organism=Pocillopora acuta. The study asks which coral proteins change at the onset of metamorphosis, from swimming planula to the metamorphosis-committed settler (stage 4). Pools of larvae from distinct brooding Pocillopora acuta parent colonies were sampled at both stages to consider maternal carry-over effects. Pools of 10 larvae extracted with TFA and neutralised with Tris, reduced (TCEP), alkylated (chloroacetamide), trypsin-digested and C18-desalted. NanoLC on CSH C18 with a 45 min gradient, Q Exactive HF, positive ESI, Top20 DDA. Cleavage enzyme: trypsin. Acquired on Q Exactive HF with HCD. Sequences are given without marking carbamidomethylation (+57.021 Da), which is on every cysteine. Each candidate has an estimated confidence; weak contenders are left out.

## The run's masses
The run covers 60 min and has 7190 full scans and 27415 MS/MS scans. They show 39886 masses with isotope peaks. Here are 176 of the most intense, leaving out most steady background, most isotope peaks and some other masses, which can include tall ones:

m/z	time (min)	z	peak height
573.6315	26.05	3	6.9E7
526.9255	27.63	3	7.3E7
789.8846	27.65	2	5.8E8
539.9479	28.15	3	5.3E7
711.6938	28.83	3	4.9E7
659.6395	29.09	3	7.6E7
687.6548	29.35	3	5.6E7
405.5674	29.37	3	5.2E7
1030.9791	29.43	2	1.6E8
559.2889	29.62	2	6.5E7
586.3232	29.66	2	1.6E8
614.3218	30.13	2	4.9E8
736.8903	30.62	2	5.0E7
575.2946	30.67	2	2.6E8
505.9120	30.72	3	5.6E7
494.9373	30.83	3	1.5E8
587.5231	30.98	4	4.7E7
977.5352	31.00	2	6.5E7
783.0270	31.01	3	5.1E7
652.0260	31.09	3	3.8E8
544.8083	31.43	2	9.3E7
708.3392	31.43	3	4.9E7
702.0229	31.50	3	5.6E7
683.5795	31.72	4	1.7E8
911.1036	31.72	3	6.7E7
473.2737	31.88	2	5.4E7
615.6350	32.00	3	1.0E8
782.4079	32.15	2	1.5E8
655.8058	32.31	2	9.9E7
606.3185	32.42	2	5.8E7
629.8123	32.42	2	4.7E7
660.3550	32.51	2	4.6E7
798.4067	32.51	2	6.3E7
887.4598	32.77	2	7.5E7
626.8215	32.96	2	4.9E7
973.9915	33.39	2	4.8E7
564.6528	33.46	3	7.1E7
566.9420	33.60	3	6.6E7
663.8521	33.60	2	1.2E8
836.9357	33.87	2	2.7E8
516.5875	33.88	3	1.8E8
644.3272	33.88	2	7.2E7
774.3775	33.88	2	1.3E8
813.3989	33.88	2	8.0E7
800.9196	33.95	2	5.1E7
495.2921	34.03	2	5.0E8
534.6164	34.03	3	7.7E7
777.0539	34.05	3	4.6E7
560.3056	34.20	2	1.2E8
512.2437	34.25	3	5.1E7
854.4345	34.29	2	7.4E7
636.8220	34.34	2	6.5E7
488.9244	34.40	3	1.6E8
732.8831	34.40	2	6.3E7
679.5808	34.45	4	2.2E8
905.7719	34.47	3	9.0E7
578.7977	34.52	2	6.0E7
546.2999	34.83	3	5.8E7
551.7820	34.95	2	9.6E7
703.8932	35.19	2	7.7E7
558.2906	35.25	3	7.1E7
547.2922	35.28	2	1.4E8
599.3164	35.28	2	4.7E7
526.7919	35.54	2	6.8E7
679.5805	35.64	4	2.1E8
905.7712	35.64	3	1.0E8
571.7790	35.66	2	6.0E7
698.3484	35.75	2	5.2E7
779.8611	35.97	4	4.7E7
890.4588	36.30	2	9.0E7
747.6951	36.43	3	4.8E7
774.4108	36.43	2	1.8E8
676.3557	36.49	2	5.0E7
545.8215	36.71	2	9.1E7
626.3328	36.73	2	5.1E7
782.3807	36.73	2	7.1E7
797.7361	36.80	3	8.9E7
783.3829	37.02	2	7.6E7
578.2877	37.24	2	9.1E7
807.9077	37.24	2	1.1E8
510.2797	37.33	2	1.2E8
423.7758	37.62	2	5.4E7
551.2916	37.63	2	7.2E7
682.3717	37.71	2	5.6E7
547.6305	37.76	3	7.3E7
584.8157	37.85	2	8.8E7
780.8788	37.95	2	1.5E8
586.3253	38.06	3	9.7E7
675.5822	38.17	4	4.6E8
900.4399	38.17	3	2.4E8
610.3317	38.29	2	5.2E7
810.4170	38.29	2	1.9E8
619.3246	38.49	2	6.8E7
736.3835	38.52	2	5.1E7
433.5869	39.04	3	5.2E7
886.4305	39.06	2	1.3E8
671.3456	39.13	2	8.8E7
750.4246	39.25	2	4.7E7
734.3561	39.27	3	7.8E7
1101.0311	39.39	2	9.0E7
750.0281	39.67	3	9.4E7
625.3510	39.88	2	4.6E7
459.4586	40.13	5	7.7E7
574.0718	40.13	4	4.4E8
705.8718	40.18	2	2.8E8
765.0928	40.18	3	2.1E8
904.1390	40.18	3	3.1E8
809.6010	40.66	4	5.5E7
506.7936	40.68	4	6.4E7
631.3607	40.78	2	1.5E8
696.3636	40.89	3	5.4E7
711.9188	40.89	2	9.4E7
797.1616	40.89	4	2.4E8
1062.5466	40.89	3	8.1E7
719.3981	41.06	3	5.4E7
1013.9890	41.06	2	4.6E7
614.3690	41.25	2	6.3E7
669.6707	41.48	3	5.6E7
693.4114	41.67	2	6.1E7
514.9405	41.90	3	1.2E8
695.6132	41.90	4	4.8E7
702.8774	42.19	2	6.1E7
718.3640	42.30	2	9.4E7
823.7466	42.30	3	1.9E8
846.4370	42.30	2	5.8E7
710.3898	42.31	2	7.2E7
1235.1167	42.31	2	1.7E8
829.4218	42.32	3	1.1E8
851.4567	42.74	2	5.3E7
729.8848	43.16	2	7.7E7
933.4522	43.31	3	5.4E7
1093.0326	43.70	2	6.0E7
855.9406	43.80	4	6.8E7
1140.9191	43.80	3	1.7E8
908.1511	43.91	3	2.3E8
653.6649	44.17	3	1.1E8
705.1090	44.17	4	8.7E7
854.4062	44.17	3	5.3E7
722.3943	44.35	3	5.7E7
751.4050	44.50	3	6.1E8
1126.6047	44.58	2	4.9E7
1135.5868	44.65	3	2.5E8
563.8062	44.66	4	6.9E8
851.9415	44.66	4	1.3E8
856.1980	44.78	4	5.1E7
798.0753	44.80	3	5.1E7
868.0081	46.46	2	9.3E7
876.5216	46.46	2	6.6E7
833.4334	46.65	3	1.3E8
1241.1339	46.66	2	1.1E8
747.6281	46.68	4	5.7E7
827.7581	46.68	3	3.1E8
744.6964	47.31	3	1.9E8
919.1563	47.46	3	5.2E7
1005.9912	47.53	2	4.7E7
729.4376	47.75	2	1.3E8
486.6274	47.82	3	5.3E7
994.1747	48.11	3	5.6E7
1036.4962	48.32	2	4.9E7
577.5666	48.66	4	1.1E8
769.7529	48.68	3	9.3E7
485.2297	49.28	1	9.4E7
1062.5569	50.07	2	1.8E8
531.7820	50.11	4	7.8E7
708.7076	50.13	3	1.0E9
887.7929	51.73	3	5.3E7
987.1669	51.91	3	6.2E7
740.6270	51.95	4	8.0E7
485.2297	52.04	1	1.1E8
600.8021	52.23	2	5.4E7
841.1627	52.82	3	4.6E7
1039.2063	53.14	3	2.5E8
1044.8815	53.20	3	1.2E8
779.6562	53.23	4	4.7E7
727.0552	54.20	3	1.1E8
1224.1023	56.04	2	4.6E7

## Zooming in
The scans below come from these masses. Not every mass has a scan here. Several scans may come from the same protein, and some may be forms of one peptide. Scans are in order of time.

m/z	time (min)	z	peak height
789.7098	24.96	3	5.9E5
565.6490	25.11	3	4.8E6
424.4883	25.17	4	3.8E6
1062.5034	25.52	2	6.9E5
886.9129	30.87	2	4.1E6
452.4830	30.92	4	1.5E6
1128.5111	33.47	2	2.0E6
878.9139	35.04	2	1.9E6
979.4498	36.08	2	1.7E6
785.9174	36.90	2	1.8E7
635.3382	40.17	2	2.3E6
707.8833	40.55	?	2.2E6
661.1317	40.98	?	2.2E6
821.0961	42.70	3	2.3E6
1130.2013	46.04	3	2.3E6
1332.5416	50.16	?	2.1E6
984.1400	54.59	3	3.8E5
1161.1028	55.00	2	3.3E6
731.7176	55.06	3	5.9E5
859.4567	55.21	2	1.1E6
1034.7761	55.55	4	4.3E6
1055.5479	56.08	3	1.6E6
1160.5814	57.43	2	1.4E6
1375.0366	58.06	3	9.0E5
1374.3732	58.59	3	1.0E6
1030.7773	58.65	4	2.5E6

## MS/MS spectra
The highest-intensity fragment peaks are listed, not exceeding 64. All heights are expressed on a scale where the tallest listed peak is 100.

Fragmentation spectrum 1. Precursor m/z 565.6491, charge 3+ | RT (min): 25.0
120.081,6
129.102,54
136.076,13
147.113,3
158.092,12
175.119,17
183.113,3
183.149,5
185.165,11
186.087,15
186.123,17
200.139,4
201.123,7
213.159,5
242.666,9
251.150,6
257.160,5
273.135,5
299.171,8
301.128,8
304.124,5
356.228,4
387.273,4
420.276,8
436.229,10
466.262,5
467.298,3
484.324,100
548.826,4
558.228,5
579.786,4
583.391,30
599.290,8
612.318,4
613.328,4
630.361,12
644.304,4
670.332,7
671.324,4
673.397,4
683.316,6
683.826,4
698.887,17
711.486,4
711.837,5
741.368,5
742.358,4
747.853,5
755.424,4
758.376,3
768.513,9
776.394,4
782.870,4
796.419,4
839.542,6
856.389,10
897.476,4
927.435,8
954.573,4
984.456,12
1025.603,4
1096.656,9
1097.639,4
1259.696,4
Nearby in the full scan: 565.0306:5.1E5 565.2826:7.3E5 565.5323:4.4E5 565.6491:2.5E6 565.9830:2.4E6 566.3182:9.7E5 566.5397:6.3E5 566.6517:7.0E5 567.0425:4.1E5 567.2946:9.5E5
Fragment assignments: immonium Y (136.076) | a2 (158.092) | y1 (175.119) | internal IV-CO (185.165) | b2 (186.087) | internal GK (186.123) | internal IV (213.159) | y4^2+ (242.666) | internal LH (251.150) | y2-NH3 (257.160) | internal HY-CO (273.135) | b3 (299.171) | internal HY (301.128) | internal AGKV (356.228) | y3 (387.273) | y8^2+ (420.276) | b4 (436.229) | y13^3+ (466.262) | y4-NH3 (467.298) | y4 (484.324) | y11^2+ (548.826) | y5 (583.391) | b5 (599.290) | y12^2+ (630.361) | b6 (670.332) | y13^2+ (698.887) | y6 (711.486) | b7 (741.368) | y14^2+ (755.424) | y7 (768.513) | y8 (839.542) | b8 (856.389) | b9 (927.435) | y9 (954.573) | b10 (984.456) | y10 (1025.603) | y11 (1096.656) | y12 (1259.696)
Potential peptides:
  NALHYAADAGKVPIVR, 99%

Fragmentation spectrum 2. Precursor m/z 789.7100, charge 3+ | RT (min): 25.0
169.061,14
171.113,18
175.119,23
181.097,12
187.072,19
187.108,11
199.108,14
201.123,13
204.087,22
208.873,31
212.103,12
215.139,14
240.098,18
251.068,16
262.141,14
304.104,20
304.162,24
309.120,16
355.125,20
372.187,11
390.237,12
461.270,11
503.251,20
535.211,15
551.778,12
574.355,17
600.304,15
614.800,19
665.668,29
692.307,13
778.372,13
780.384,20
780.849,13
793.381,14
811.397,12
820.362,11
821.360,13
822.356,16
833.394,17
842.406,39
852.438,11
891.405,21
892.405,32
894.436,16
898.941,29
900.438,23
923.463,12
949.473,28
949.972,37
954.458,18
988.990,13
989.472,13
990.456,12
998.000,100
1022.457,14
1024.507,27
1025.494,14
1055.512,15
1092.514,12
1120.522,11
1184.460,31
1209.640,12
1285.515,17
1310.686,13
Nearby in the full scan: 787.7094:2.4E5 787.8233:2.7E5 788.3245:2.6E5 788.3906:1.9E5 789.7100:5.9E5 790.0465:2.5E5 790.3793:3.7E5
Fragment assignments: b2-H2O (169.061) | b2 (187.072) | y3-NH3^2+ (187.108) | b3-H2O (240.098) | y2 (262.141) | b4-H2O (355.125) | y3 (390.237) | y4 (461.270) | y5 (574.355) | y15-H2O^2+ (833.394) | y15^2+ (842.406) | y7 (852.438) | y16^2+ (898.941) | y17^2+ (949.473) | y17^2+ M+1 (949.972) | y18-H2O^2+ (988.990) | y18-NH3^2+ (989.472) | y18^2+ (998.000) | y19^2+ (1055.512) | y11 (1209.640) | y12 (1310.686)
Potential peptides:
  EGADPTIEDETGKTAYDIAKDK, 99%

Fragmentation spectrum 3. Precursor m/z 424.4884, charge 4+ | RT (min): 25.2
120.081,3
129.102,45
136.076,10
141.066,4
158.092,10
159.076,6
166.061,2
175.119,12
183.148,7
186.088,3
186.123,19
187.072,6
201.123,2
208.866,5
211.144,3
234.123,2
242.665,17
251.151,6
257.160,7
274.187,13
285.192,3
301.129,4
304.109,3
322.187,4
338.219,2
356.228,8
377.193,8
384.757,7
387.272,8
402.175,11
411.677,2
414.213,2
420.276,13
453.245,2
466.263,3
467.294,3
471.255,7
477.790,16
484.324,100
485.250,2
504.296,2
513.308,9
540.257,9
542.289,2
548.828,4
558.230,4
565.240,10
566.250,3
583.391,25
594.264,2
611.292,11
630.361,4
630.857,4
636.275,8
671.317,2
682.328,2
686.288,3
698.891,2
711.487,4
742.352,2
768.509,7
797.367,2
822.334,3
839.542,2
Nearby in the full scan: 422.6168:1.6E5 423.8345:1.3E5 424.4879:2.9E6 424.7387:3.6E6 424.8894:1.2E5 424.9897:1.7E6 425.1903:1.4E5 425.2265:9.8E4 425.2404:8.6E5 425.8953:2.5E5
The same neutral mass as scan 1, at another charge and at about the same time. Recurring here: scan 1's y6, y7, y8, y8^2+, y11^2+, y12^2+, y13^2+ and y13^3+.
Fragment assignments: immonium Y (136.076) | a2 (158.092) | internal AD-CO (159.076) | y1 (175.119) | internal PI-CO (183.148) | b2 (186.088) | internal GK (186.123) | internal AD (187.072) | internal PI (211.144) | y4^2+ (242.665) | internal LH (251.151) | y2-NH3 (257.160) | y2 (274.187) | internal GKV (285.192) | internal HY (301.129) | internal ALH (322.187) | internal AGKV (356.228) | y7^2+ (384.757) | y3 (387.272) | internal LHY (414.213) | y8^2+ (420.276) | y13^3+ (466.263) | y4-NH3 (467.294) | y9^2+ (477.790) | y4 (484.324) | internal ALHY (485.250) | y10^2+ (513.308) | y11^2+ (548.828) | y5 (583.391) | y12^2+ (630.361) | y12^2+ M+1 (630.857) | y13^2+ (698.891) | y6 (711.487) | y7 (768.509) | y8 (839.542)
Potential peptides:
  NALHYAADAGKVPIVR, 99%

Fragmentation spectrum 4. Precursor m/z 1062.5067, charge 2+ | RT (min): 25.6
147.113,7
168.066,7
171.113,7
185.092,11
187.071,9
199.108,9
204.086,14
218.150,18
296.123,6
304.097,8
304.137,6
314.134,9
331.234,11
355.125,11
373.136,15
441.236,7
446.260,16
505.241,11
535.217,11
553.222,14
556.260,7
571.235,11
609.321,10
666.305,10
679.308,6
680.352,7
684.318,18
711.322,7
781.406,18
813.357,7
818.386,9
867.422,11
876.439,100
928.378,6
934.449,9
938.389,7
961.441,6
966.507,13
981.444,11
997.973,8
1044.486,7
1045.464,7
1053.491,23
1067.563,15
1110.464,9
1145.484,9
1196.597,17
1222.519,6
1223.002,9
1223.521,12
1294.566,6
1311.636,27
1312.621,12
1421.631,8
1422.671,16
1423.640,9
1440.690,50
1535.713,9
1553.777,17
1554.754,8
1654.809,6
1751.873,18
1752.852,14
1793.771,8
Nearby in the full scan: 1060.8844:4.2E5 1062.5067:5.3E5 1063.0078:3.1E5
Against scan 2, this peptide measures about 243.11 Da lighter. Recurring here: scan 2's b2. Shifted by that mass, divided by the ion's charge: that scan's y7 to 609.321 (y5 here), y12 to 1067.563 (y10 here), y18^2+ to 876.439 (y16^2+ here).
Fragment assignments: y1 (147.113) | internal PT-CO (171.113) | b2 (187.071) | internal PT (199.108) | y2 (218.150) | internal DPT-H2O (296.123) | internal DPT (314.134) | y3 (331.234) | b4-H2O (355.125) | b4 (373.136) | internal PTIE (441.236) | y4 (446.260) | b6-H2O (553.222) | internal PTIED (556.260) | b6 (571.235) | y5 (609.321) | b7-H2O (666.305) | y6 (680.352) | b7 (684.318) | y7 (781.406) | b8 (813.357) | y16-H2O^2+ (867.422) | y16^2+ (876.439) | b9 (928.378) | y9 (966.507) | y19^2+ (997.973) | p-H2O^2+ (1053.491) | y10 (1067.563) | y11 (1196.597) | y12 (1311.636) | y13-H2O (1422.671) | y13-NH3 (1423.640) | y13 (1440.690) | y14 (1553.777) | y15 (1654.809) | y16 (1751.873) | b17 (1793.771)
Potential peptides:
  EGADPTIEDETGKTAYDIAK, 99%

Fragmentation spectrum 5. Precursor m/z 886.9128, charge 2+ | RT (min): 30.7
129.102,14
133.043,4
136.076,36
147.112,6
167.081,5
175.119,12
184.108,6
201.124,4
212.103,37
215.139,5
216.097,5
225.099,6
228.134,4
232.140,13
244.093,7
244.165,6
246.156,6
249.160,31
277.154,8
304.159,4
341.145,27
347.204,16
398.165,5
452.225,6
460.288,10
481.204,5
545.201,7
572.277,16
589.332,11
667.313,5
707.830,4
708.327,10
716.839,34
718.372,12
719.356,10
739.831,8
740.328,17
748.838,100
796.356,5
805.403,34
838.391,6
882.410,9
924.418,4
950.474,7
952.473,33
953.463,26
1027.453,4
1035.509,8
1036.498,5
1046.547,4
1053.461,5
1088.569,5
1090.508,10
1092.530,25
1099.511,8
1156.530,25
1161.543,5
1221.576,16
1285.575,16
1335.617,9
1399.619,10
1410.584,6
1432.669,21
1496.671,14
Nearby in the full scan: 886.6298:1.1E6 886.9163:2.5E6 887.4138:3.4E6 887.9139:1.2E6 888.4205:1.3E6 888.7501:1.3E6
Fragment assignments: immonium Y (136.076) | y1 (175.119) | internal PN-CO (184.108) | internal PN (212.103) | internal IT (215.139) | internal NE-CO (216.097) | internal NE (244.093) | y2 (246.156) | a2 (249.160) | b2 (277.154) | internal PNE (341.145) | y3 (347.204) | internal PNEG (398.165) | y4 (460.288) | internal PNEGM(+15.99) (545.201) | y5 (589.332) | y13-CH4SO^2+ (716.839) | y6 (718.372) | y13-H2O^2+ (739.831) | y13-NH3^2+ (740.328) | y13^2+ (748.838) | y7 (805.403) | y8 (952.473) | y9-CH4SO (1035.509) | y10-CH4SO (1092.530) | y9 (1099.511) | y10 (1156.530) | y11-CH4SO (1221.576) | y11 (1285.575) | y12-CH4SO (1335.617) | y12 (1399.619) | y13-CH4SO (1432.669) | y13 (1496.671)
Potential peptides:
  YLPNEGM(+15.99)FSEEITAR, 99%

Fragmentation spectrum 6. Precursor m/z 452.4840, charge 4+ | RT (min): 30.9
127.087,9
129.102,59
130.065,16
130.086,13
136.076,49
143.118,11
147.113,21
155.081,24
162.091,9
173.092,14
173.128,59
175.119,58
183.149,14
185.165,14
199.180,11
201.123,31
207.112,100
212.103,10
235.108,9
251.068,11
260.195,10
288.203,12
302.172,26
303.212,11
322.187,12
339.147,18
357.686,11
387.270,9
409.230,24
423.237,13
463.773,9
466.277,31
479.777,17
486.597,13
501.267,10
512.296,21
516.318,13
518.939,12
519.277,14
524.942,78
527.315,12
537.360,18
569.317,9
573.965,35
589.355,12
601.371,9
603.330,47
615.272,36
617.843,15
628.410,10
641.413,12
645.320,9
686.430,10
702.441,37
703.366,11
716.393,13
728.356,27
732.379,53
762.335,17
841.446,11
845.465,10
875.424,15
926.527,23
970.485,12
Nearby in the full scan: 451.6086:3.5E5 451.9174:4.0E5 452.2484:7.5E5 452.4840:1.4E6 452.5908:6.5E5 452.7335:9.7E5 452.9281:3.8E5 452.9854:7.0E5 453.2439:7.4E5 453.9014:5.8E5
Fragment assignments: immonium Y (136.076) | y1 (175.119) | a2 (207.112) | b2 (235.108) | y4^2+ (302.172) | y2 (303.212) | y5-H2O^2+ (357.686) | y6^2+ (423.237) | y3 (466.277) | y7^2+ (479.777) | y11^3+ (486.597) | y12^3+ (524.942) | y13^3+ (573.965) | y4 (603.330) | y5 (732.379) | y6 (845.465)
Potential peptides:
  SFDRVEDLIEHYKR, 99%

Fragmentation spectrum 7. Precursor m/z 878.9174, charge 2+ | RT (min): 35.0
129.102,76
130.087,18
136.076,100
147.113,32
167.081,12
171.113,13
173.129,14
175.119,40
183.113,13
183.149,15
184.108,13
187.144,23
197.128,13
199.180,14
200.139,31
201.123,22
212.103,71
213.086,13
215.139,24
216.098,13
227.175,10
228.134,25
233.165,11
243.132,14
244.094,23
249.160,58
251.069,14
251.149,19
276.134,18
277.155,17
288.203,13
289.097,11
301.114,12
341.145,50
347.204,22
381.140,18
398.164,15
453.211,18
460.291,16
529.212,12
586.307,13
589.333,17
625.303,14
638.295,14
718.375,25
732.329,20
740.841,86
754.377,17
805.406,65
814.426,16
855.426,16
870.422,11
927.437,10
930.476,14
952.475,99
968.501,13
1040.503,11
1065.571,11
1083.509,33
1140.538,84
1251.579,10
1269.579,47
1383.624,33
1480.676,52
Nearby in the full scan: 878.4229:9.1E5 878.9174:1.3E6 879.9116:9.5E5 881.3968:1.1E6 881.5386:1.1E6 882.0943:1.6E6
Relative to scan 5, the neutral mass is about 15.99 Da lighter. Shared peaks include scan 5's b2, y1, y3, y4, y5, y6, y7 and y8. Moved by the same mass: that scan's y9 to 1083.509, y10 to 1140.538, y11 to 1269.579, y12 to 1383.624, y13 to 1480.676.
Fragment assignments: immonium Y (136.076) | y1 (175.119) | internal PN-CO (184.108) | internal IT-CO (187.144) | internal IT-H2O (197.128) | internal PN (212.103) | internal IT (215.139) | internal NE-CO (216.098) | internal EI (243.132) | internal NE (244.094) | a2 (249.160) | b2 (277.155) | internal NEG (301.114) | internal PNE (341.145) | y3 (347.204) | y4 (460.291) | internal PNEGM (529.212) | y5 (589.333) | y6 (718.375) | y13-NH3^2+ (732.329) | y13^2+ (740.841) | y7 (805.406) | y8 (952.475) | y9 (1083.509) | y10 (1140.538) | y11-H2O (1251.579) | y11 (1269.579) | y12 (1383.624) | y13 (1480.676)
Potential peptides:
  YLPNEGMFSEEITAR, 99%

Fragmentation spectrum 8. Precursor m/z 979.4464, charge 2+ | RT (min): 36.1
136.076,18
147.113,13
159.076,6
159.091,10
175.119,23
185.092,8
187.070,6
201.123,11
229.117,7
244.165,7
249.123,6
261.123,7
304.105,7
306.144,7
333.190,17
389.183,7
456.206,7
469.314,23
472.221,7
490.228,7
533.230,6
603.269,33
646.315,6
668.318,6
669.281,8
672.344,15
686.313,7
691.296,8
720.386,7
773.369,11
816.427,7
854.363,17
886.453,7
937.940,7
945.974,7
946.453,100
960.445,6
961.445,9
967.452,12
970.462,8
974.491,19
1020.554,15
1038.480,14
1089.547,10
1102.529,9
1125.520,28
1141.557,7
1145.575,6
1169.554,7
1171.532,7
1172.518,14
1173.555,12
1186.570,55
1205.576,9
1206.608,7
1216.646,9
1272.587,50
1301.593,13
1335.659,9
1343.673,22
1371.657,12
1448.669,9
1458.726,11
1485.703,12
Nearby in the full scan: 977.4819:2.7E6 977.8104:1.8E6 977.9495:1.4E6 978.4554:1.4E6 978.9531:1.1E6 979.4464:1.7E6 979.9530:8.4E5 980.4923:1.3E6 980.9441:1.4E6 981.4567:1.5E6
Fragment assignments: immonium Y (136.076) | y1 (175.119) | internal FSA (306.144) | y3 (333.190) | b8-NH3 (669.281) | b8 (686.313) | y6 (691.296) | y7 (854.363) | y8 (967.452) | y9 (1038.480) | y10 (1125.520) | y11 (1272.587) | y12 (1371.657) | y13 (1485.703)
Potential peptides:
  GAGTDANVFSALYNEDGTR, 99%

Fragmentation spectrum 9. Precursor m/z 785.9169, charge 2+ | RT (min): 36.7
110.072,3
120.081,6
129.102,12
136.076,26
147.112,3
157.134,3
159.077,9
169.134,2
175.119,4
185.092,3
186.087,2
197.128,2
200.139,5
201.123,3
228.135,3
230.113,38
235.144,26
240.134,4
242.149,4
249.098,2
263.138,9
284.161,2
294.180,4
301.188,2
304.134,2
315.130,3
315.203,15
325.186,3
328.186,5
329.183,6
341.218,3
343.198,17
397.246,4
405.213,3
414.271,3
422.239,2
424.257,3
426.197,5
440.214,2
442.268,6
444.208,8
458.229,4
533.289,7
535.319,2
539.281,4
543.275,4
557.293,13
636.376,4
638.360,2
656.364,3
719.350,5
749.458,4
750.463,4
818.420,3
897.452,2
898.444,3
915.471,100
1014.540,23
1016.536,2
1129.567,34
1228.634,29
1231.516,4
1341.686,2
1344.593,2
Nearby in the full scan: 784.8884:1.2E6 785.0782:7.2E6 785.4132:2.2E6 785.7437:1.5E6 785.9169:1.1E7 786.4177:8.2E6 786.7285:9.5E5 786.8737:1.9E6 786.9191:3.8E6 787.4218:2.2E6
Fragment assignments: b2 (159.077) | internal VP-CO (169.134) | y1 (175.119) | internal VP (197.128) | b3 (230.113) | internal GAI (242.149) | a4 (315.203) | b4-H2O (325.186) | internal IVD (328.186) | internal GAIV (341.218) | b4 (343.198) | a5 (414.271) | b5-H2O (424.257) | internal PVGEG (440.214) | b5 (442.268) | y5 (533.289) | b6-H2O (539.281) | b6 (557.293) | b7 (656.364) | y7 (719.350) | y8 (818.420) | y9-NH3 (898.444) | y9 (915.471) | y10 (1014.540) | y11 (1129.567) | y12 (1228.634)
Potential peptides:
  TGAIVDVPVGEGMLGR, 99%

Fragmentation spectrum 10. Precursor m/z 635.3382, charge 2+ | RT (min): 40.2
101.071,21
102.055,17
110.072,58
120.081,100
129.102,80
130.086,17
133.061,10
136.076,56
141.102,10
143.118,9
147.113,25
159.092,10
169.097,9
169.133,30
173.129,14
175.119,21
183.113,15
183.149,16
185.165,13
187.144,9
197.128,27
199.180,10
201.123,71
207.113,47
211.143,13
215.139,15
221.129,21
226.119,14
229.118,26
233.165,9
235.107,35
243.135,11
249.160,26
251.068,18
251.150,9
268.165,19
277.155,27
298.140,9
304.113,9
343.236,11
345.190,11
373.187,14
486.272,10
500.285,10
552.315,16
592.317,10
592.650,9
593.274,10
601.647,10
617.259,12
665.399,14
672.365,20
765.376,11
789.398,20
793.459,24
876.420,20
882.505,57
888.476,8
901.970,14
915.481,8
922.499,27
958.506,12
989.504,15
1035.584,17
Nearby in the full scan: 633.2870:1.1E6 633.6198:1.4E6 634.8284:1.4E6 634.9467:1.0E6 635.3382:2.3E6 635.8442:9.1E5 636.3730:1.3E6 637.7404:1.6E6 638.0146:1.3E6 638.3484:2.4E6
Fragment assignments: immonium Q (101.071) | immonium E (102.055) | immonium F (120.081) | immonium Y (136.076) | y1 (175.119) | a2 (207.113) | b2 (235.107) | y4 (552.315) | y5 (665.399) | y6 (793.459) | b8-NH3 (915.481) | y7 (922.499) | y8 (1035.584)
Potential peptides:
  SFLEQITLYR, 90%

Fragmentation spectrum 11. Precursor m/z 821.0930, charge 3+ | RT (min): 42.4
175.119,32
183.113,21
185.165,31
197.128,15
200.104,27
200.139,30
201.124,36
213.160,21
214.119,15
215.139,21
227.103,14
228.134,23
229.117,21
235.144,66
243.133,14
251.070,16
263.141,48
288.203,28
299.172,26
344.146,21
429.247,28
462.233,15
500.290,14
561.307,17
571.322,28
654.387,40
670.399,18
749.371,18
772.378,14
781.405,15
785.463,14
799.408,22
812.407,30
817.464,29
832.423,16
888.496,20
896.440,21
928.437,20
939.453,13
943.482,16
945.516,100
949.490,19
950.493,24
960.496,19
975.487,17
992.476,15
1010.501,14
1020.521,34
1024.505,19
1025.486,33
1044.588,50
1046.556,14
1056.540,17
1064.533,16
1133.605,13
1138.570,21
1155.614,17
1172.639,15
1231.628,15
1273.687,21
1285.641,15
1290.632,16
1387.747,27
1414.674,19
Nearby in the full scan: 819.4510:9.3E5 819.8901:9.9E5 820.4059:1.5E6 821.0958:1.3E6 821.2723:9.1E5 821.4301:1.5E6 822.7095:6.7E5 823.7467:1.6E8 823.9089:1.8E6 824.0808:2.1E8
Fragment assignments: internal VGA (228.134) | a2 (235.144) | b2 (263.141) | internal VAQ (299.172) | b4 (462.233) | b5 (561.307) | y5 (571.322) | y6 (670.399) | b7-NH3 (772.378) | y15-H2O^2+ (799.408) | y7 (817.464) | y8 (888.496) | y9 (945.516) | b9 (975.487) | y10 (1044.588) | b10-H2O (1056.540) | y11-NH3 (1155.614) | y11 (1172.639) | y12 (1273.687) | y13 (1387.747)
Potential peptides:
  YVAQVLDGEVNTQVGAFVSSHLK, 99%

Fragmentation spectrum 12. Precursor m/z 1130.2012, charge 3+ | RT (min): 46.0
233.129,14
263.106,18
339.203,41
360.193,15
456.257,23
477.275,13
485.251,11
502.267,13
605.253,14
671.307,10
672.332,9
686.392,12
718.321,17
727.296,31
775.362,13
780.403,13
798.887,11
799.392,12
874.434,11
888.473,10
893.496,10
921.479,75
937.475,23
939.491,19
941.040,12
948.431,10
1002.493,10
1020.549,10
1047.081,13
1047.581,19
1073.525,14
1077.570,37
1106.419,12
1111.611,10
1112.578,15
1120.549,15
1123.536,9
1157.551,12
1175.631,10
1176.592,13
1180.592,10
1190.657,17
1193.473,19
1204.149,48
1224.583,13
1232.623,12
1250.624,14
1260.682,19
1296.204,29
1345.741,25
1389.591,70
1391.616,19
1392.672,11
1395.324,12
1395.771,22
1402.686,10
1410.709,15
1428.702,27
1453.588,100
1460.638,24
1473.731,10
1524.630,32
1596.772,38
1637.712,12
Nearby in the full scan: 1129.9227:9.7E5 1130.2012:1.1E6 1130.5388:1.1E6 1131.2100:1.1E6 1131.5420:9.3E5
Fragment assignments: internal PLQ (339.203) | b3-H2O (360.193) | b4 (477.275) | y3 (485.251) | internal PLQY (502.267) | y5 (671.307) | internal PLQYLA (686.392) | y12^2+ (727.296) | b9-H2O (888.473) | y10 (1193.473) | b13-H2O (1232.623) | b13 (1250.624) | y12-CH4SO (1389.591) | y12 (1453.588) | y13 (1524.630) | y14 (1637.712)
Potential peptides:
  YTIVVSATASDAAPLQYLAPYSGCAM(+15.99)GEYFR, 90%

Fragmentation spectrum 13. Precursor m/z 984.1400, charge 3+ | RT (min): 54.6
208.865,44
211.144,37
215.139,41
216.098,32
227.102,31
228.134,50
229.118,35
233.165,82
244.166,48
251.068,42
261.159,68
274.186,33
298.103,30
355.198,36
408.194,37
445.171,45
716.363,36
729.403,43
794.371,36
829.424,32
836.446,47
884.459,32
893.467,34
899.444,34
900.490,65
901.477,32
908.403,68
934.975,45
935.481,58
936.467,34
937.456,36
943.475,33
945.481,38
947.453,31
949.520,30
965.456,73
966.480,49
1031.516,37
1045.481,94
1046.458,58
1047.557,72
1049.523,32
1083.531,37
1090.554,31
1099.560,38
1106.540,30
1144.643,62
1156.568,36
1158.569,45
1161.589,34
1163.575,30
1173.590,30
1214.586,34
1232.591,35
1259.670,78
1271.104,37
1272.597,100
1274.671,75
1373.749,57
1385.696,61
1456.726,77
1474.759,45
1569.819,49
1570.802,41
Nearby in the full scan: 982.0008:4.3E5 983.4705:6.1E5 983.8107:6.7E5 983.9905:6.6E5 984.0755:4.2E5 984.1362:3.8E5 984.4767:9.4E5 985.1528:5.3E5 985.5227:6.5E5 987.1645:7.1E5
Fragment assignments: a2 (233.165) | b2 (261.159) | y2 (274.186) | b3 (408.194) | y6 (794.371) | y15^2+ (899.444) | y7 (908.403) | y16^2+ (934.975) | y16^2+ M+1 (935.481) | y8 (1045.481) | y19-H2O^2+ (1090.554) | y19^2+ (1099.560) | y9 (1158.569) | y21^2+ (1214.586) | y10 (1272.597) | y11 (1385.696) | y12 (1456.726) | y13 (1569.819)
Potential peptides:
  FIM(+15.99)NDDTN(+0.98)LADLLALNLHNFEDEVR picked at isotope +1, 55%
  FIM(+15.99)NDDTNLADLLALNLHNFEDEVR picked at isotope +2, 30%
Deamidation and a 13C precursor both add about 1 Da.

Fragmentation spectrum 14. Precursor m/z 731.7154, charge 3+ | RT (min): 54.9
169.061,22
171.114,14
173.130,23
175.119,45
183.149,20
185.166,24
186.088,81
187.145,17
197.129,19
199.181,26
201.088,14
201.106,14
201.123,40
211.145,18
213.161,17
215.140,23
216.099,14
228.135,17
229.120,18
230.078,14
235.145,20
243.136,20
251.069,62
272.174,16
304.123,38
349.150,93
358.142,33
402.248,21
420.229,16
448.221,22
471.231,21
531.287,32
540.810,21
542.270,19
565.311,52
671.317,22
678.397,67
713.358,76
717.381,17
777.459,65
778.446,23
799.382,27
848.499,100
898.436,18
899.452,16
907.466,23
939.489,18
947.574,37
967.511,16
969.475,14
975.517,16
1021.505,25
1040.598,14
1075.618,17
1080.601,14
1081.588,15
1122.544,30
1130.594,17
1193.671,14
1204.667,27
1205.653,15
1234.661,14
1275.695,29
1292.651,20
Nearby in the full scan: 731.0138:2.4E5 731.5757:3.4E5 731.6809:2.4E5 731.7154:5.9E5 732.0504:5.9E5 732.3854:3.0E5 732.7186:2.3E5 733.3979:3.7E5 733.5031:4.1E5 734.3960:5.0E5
Fragment assignments: b2-NH3 (169.061) | y1 (175.119) | b2 (186.088) | internal AGV (228.135) | b3 (349.150) | internal PME (358.142) | y4 (402.248) | b4 (448.221) | internal PMEI (471.231) | y5 (565.311) | y6 (678.397) | y7 (777.459) | y8 (848.499) | y9 (947.574) | y10 (1075.618) | y11 (1204.667) | y12 (1275.695)
Potential peptides:
  GQYVPMEIAEQVAVIYAGVR, 99%

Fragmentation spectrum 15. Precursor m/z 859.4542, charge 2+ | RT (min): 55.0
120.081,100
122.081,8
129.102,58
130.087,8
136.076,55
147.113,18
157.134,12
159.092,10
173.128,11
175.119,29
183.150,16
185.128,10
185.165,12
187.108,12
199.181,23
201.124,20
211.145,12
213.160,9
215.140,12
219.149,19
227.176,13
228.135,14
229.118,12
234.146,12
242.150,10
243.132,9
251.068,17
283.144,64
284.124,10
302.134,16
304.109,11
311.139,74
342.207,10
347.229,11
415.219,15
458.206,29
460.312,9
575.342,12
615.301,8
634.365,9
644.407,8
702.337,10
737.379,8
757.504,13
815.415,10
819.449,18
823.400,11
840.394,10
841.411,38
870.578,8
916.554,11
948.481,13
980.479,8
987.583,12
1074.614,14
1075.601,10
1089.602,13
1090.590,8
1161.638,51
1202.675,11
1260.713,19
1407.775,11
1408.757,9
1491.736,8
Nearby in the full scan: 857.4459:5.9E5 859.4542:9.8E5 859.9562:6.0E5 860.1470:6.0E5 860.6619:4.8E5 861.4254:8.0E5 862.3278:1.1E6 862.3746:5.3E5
Fragment assignments: immonium F (120.081) | y1-H2O (129.102) | y1-NH3 (130.087) | immonium Y (136.076) | y1 (147.113) | internal LS-CO (173.128) | internal VS (187.108) | internal LL-CO (199.181) | internal LS (201.124) | internal LL (227.176) | internal DL (229.118) | y2 (234.146) | a2 (283.144) | b2 (311.139) | y3 (347.229) | b3 (458.206) | y4 (460.312) | y5 (575.342) | y9 (987.583) | y10 (1074.614) | y11 (1161.638) | y12 (1260.713) | y13 (1407.775)
Potential peptides:
  FYFVSSADLLDILSK, 99%

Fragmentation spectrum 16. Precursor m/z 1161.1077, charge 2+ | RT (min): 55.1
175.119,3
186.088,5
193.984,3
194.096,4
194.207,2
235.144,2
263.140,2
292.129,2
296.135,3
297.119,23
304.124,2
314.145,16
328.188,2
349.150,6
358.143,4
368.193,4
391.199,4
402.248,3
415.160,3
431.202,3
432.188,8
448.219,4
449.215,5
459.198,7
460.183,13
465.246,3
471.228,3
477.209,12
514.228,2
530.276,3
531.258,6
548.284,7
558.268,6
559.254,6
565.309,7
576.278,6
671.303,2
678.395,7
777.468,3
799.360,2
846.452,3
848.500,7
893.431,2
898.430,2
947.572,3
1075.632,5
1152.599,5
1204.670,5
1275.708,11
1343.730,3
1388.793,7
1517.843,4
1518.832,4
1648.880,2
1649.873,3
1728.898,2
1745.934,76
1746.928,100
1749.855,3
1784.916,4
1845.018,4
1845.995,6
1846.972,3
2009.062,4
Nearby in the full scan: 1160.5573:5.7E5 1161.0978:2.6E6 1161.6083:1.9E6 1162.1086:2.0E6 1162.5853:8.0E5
Against scan 14, the neutral mass is about 128.08 Da heavier. Recurring here: that scan's y5, y6, y7, y8, y9, y10, y11 and y12.
Fragment assignments: y1 (175.119) | b2 (186.088) | internal YV-CO (235.144) | internal YV (263.140) | internal QY (292.129) | b3-H2O (296.135) | b3-NH3 (297.119) | b3 (314.145) | internal GQY (349.150) | internal PME (358.143) | internal QYV (391.199) | y4 (402.248) | internal GQYV (448.219) | a4 (449.215) | b4-H2O (459.198) | b4-NH3 (460.183) | internal PMEI (471.228) | b4 (477.209) | y5-NH3 (548.284) | b5-H2O (558.268) | b5-NH3 (559.254) | y5 (565.309) | b5 (576.278) | y6 (678.395) | y7 (777.468) | y8 (848.500) | y9 (947.572) | y10 (1075.632) | p-NH3^2+ (1152.599) | y11 (1204.670) | y12 (1275.708) | y13 (1388.793) | y14 (1517.843) | y15 (1648.880) | y15 M+1 (1649.873) | y16-NH3 (1728.898) | y16 (1745.934) | y16 M+1 (1746.928) | y17 (1845.018)
Potential peptides:
  QGQYVPMEIAEQVAVIYAGVR, 90%

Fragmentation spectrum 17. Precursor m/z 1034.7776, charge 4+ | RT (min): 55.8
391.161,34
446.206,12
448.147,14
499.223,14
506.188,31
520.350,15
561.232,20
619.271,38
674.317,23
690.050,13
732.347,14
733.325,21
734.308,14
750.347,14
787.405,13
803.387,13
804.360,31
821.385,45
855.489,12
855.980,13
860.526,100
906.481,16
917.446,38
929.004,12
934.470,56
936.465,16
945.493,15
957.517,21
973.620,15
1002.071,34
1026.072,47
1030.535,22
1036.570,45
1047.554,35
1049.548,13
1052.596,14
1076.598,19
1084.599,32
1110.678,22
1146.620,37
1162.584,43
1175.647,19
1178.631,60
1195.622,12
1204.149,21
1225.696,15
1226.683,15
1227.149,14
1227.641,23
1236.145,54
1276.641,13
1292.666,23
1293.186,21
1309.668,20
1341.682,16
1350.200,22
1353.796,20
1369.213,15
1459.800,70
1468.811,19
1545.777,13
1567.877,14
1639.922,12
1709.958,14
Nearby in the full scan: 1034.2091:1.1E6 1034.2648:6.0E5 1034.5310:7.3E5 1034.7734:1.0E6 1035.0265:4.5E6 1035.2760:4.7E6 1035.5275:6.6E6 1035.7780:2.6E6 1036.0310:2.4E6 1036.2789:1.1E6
Fragment assignments: internal DFQ (391.161) | internal NM(+15.99)AI (446.206) | internal DFQD (506.188) | y4 (520.350) | b6-H2O (732.347) | b6-NH3 (733.325) | b6 (750.347) | b7-H2O (803.387) | b7-NH3 (804.360) | b7 (821.385) | y16^2+ (855.489) | y8 (860.526) | a8 (906.481) | b8-NH3 (917.446) | b8 (934.470) | y9 (973.620) | y19^2+ (1026.072) | y28^3+ (1030.535) | b9 (1047.554) | y20^2+ (1076.598) | y10 (1110.678) | y22-CH4SO^2+ (1146.620) | b10 (1162.584) | y22^2+ (1178.631) | y23-CH4SO^2+ (1204.149) | y11 (1225.696) | y23-H2O^2+ (1227.149) | y23-NH3^2+ (1227.641) | y23^2+ (1236.145) | y24^2+ (1292.666) | b11 (1309.668) | y25-NH3^2+ (1341.682) | y25^2+ (1350.200) | y12 (1353.796) | y13 (1468.811) | y14 (1567.877) | y16 (1709.958)
Potential peptides:
  FLLDNM(+15.99)AIIDFQDLDGM(+15.99)TPLMAAVDKDHLPTAAFLLK, 80%
  FLLDNM(+15.99)AIIDFQDLDGMTPLM(+15.99)AAVDKDHLPTAAFLLK, 20%
The peaks do not settle the modification site.

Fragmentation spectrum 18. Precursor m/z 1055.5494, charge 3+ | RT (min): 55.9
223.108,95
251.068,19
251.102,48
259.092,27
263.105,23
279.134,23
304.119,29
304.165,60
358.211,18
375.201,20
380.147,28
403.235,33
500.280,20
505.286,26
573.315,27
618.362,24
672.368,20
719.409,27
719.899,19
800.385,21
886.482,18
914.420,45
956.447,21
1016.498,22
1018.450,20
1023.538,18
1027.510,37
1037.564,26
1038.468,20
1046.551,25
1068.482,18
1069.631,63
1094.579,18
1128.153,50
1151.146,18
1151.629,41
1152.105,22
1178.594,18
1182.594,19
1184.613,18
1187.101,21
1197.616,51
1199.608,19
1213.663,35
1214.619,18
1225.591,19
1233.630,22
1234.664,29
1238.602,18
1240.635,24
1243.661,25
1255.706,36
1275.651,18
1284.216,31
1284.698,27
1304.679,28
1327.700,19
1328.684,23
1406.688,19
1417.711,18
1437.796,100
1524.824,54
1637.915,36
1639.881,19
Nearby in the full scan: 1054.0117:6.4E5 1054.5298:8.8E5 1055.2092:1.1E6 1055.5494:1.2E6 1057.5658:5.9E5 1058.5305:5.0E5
Fragment assignments: a2 (223.108) | b2 (251.102) | internal PIF (358.211) | b3 (380.147) | y5-NH3 (500.280) | internal PIFF (505.286) | y14^2+ (719.409) | y10 (1069.631) | y21^2+ (1128.153) | y24^2+ (1255.706) | y25^2+ (1284.216) | y14 (1437.796) | y15 (1524.824) | y16 (1637.915)
Potential peptides:
  SYEESGPGTPIFFILSPGVDPLKDVEALGK picked at isotope +2, 90%

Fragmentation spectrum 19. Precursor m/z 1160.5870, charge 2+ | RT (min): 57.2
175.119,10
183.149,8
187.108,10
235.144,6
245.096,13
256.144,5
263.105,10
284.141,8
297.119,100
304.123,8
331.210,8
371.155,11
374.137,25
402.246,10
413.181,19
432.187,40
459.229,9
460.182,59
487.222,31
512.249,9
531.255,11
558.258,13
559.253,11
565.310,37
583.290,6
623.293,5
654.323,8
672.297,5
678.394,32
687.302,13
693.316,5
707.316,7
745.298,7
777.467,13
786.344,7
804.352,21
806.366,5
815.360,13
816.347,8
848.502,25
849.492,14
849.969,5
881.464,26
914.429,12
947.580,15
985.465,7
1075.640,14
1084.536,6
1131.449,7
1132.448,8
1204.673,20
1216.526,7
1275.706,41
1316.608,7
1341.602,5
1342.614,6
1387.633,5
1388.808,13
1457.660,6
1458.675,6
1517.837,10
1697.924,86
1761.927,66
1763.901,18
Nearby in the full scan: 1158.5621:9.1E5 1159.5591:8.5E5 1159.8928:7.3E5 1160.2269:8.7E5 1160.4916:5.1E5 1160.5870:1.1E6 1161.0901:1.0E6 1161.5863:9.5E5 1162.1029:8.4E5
Compared with scan 16, this peptide measures about 1.04 Da lighter. Shared peaks include scan 16's y7, y8, y9, y10, y11, y12, y13 and y14.
Fragment assignments: y1 (175.119) | internal PM(+15.99) (245.096) | b3 (297.119) | y3 (331.210) | internal PM(+15.99)E (374.137) | y4 (402.246) | a4 (432.187) | b4 (460.182) | internal PM(+15.99)EI (487.222) | a5 (531.255) | internal PM(+15.99)EIA (558.258) | b5 (559.253) | y5 (565.310) | y6 (678.394) | internal PM(+15.99)EIAE (687.302) | y7 (777.467) | y8 (848.502) | y16^2+ (881.464) | y9 (947.580) | y10 (1075.640) | y11 (1204.673) | y12 (1275.706) | y13 (1388.808) | y14 (1517.837) | y16-CH4SO (1697.924) | y16 (1761.927)
Potential peptides:
  (-17.03)-QGQYVPM(+15.99)EIAEQVAVIYAGVR, 99%

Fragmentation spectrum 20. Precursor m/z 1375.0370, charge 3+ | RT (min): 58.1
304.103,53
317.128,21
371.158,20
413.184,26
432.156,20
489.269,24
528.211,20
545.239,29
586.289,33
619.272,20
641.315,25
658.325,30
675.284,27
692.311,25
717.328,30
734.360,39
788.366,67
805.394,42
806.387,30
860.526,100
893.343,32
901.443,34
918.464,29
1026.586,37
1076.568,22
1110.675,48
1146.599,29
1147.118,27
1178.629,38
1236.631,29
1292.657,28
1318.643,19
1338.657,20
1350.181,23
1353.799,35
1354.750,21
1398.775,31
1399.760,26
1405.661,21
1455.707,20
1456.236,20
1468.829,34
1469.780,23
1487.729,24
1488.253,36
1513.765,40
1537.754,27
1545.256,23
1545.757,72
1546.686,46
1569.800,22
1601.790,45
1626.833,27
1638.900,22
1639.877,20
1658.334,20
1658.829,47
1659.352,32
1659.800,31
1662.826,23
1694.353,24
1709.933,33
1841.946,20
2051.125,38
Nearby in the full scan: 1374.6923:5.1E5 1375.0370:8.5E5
Fragment assignments: internal NMA (317.128) | internal DNMA (432.156) | b4 (489.269) | b5-NH3 (586.289) | b6-NH3 (717.328) | b6 (734.360) | b7-NH3 (788.366) | b7 (805.394) | y8 (860.526) | b8-NH3 (901.443) | b8 (918.464) | y10 (1110.675) | b10 (1146.599) | y22^2+ (1178.629) | y24^2+ (1292.657) | y25^2+ (1350.181) | y12 (1353.799) | y13 (1468.829) | y27^2+ (1487.729) | y28^2+ (1545.256) | y28^2+ M+1 (1545.757) | y29-CH4SO^2+ (1569.800) | y29^2+ (1601.790) | y15 (1638.900) | y30^2+ (1658.334) | y30^2+ M+1 (1658.829) | y16 (1709.933) | y19 (2051.125)
Potential peptides:
  FLLDNMAIIDFQDLDGM(+15.99)TPLMAAVDKDHLPTAAFLLK picked at isotope +3, 60%
  FLLDNMAIIDFQ(+0.98)DLDGM(+15.99)TPLMAAVDKDHLPTAAFLLK picked at isotope +2, 25%
Deamidation and a 13C precursor both add about 1 Da.

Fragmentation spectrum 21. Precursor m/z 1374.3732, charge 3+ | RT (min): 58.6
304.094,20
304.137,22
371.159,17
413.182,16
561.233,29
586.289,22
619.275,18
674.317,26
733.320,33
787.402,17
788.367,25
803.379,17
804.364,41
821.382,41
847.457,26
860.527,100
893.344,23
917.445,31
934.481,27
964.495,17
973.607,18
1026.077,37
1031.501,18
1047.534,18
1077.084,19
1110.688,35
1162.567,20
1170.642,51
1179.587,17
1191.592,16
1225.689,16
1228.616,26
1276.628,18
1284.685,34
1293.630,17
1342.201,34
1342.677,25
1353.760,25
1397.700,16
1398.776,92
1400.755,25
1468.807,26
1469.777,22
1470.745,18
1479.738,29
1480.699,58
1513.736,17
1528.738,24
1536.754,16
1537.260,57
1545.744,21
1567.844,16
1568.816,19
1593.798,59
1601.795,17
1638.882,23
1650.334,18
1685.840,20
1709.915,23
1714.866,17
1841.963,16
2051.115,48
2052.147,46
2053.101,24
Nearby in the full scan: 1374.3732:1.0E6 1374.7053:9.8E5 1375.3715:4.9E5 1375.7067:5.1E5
Fragment assignments: internal DGM (304.094) | b5-NH3 (586.289) | b6-NH3 (733.320) | b7-H2O (803.379) | b7-NH3 (804.364) | b7 (821.382) | y8 (860.527) | b8-NH3 (917.445) | b8 (934.481) | y9 (973.607) | y19^2+ (1026.077) | b9 (1047.534) | y10 (1110.688) | b10 (1162.567) | y22^2+ (1170.642) | y11 (1225.689) | y24^2+ (1284.685) | y25^2+ (1342.201) | y26-NH3^2+ (1397.700) | y13 (1468.807) | y27-H2O^2+ (1470.745) | y27^2+ (1479.738) | y28-NH3^2+ (1528.738) | y28^2+ (1537.260) | y29^2+ (1593.798) | y30^2+ (1650.334) | y19 (2051.115)
Potential peptides:
  FLLDNM(+15.99)AIIDFQDLDGMTPLMAAVDKDHLPTAAFLLK picked at isotope +1, 90%

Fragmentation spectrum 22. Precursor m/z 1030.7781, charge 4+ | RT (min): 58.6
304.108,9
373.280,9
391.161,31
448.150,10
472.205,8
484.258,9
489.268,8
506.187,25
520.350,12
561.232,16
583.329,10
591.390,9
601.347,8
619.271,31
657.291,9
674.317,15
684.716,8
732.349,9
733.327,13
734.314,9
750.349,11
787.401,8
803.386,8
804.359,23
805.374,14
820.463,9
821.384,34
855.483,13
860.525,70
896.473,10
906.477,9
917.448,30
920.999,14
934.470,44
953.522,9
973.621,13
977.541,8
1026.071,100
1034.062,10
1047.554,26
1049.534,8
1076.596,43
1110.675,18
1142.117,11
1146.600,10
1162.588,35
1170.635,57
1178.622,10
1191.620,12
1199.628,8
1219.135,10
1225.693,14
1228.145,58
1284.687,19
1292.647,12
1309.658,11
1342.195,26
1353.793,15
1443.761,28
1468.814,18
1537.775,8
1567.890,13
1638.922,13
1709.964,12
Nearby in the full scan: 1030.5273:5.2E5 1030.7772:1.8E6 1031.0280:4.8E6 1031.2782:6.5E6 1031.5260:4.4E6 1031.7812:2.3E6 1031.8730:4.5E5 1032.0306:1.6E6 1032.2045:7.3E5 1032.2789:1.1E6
Fragment assignments: y3 (373.280) | internal DFQ (391.161) | internal DNM(+15.99)A (448.150) | internal QDLD (472.205) | internal PLMAA (484.258) | b4 (489.268) | internal DFQD (506.187) | y4 (520.350) | internal PLMAAV (583.329) | y5 (591.390) | b6-H2O (732.349) | b6-NH3 (733.327) | b6 (750.349) | b7-H2O (803.386) | b7-NH3 (804.359) | b7 (821.384) | y16^2+ (855.483) | y8 (860.525) | a8 (906.477) | b8-NH3 (917.448) | y17^2+ (920.999) | b8 (934.470) | y9 (973.621) | y18^2+ (977.541) | y19^2+ (1026.071) | b9 (1047.554) | y20^2+ (1076.596) | y10 (1110.675) | y21^2+ (1142.117) | b10 (1162.588) | y22^2+ (1170.635) | y23-H2O^2+ (1219.135) | y11 (1225.693) | y23^2+ (1228.145) | y24^2+ (1284.687) | b11 (1309.658) | y25^2+ (1342.195) | y12 (1353.793) | y13 (1468.814) | y14 (1567.890) | y15 (1638.922) | y16 (1709.964)
Potential peptides:
  FLLDNM(+15.99)AIIDFQDLDGMTPLMAAVDKDHLPTAAFLLK, 99%

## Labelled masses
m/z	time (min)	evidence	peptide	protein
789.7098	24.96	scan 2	EGADPTIEDETGKTAYDIAKDK	Uncharacterized protein (A0A3M6UFL9)
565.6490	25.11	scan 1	NALHYAADAGKVPIVR	Uncharacterized protein (A0A3M6UFL9)
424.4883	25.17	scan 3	NALHYAADAGKVPIVR	Uncharacterized protein (A0A3M6UFL9)
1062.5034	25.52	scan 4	EGADPTIEDETGKTAYDIAK	Uncharacterized protein (A0A3M6UFL9)
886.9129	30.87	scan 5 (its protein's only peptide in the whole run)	YLPNEGM(+15.99)FSEEITAR	Uncharacterized protein (A0AAU9WK92) (rests on one peptide)
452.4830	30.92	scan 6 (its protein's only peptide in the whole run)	SFDRVEDLIEHYKR	Cytoplasmic protein NCK2 (A0A3M6UQ19) (rests on one peptide)
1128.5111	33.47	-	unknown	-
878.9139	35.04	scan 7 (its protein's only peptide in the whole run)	YLPNEGMFSEEITAR	Uncharacterized protein (A0AAU9WK92) (rests on one peptide)
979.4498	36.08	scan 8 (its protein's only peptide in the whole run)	GAGTDANVFSALYNEDGTR	Lipoxygenase domain-containing protein (A0A3M6TM28) (rests on one peptide)
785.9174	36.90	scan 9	TGAIVDVPVGEGMLGR	ATP synthase subunit alpha (A0AAU9VMV7)
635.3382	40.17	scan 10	SFLEQITLYR	AAA+ ATPase domain-containing protein (A0AAU9X6J9)
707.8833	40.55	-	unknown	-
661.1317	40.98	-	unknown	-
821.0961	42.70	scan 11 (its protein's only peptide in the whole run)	YVAQVLDGEVNTQVGAFVSSHLK	Vitellogenin domain-containing protein (A0AAU9VU62) (rests on one peptide)
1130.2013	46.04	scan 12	YTIVVSATASDAAPLQYLAPYSGCAM(+15.99)GEYFR	ATP synthase subunit alpha (A0AAU9VMV7)
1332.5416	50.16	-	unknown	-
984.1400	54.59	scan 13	FIM(+15.99)NDDTN(+0.98)LADLLALNLHNFEDEVR picked at isotope +1 (uncertain)	AAA+ ATPase domain-containing protein (A0AAU9X6J9)
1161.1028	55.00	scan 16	QGQYVPMEIAEQVAVIYAGVR	ATP synthase subunit alpha (A0AAU9VMV7)
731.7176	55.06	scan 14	GQYVPMEIAEQVAVIYAGVR	ATP synthase subunit alpha (A0AAU9VMV7)
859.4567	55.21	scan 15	FYFVSSADLLDILSK	AAA+ ATPase domain-containing protein (A0AAU9X6J9)
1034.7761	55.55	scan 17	FLLDNM(+15.99)AIIDFQDLDGM(+15.99)TPLMAAVDKDHLPTAAFLLK (site uncertain)	Uncharacterized protein (A0A3M6UFL9)
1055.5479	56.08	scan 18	SYEESGPGTPIFFILSPGVDPLKDVEALGK picked at isotope +2	AAA+ ATPase domain-containing protein (A0AAU9X6J9)
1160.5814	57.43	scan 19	(-17.03)-QGQYVPM(+15.99)EIAEQVAVIYAGVR	ATP synthase subunit alpha (A0AAU9VMV7)
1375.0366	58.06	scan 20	FLLDNMAIIDFQDLDGM(+15.99)TPLMAAVDKDHLPTAAFLLK picked at isotope +3 (uncertain)	Uncharacterized protein (A0A3M6UFL9)
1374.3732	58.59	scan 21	FLLDNM(+15.99)AIIDFQDLDGMTPLMAAVDKDHLPTAAFLLK picked at isotope +1	Uncharacterized protein (A0A3M6UFL9)
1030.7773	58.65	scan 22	FLLDNM(+15.99)AIIDFQDLDGMTPLMAAVDKDHLPTAAFLLK	Uncharacterized protein (A0A3M6UFL9)

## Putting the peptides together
- Scans 1, 2, 3, 4, 17, 20, 21 and 22: 4 peptides of Uncharacterized protein (pdam_00013787, A0A3M6UFL9, Pocillopora damicornis). These scans cover residues 39-113 of its 127 residues.
- Scans 9, 12, 14, 16 and 19: 4 peptides of ATP synthase subunit alpha (PMEA_00011103, A0AAU9VMV7, Pocillopora meandrina). These scans cover residues 134-149, 271-301 and 473-493 of its 552 residues.
- Scans 10, 13, 15 and 18: 4 peptides of AAA+ ATPase domain-containing protein (PMEA_00018071, A0AAU9X6J9, Pocillopora meandrina). These scans cover residues 1377-1401, 1584-1598, 3022-3031 and 3868-3897 of its 4465 residues.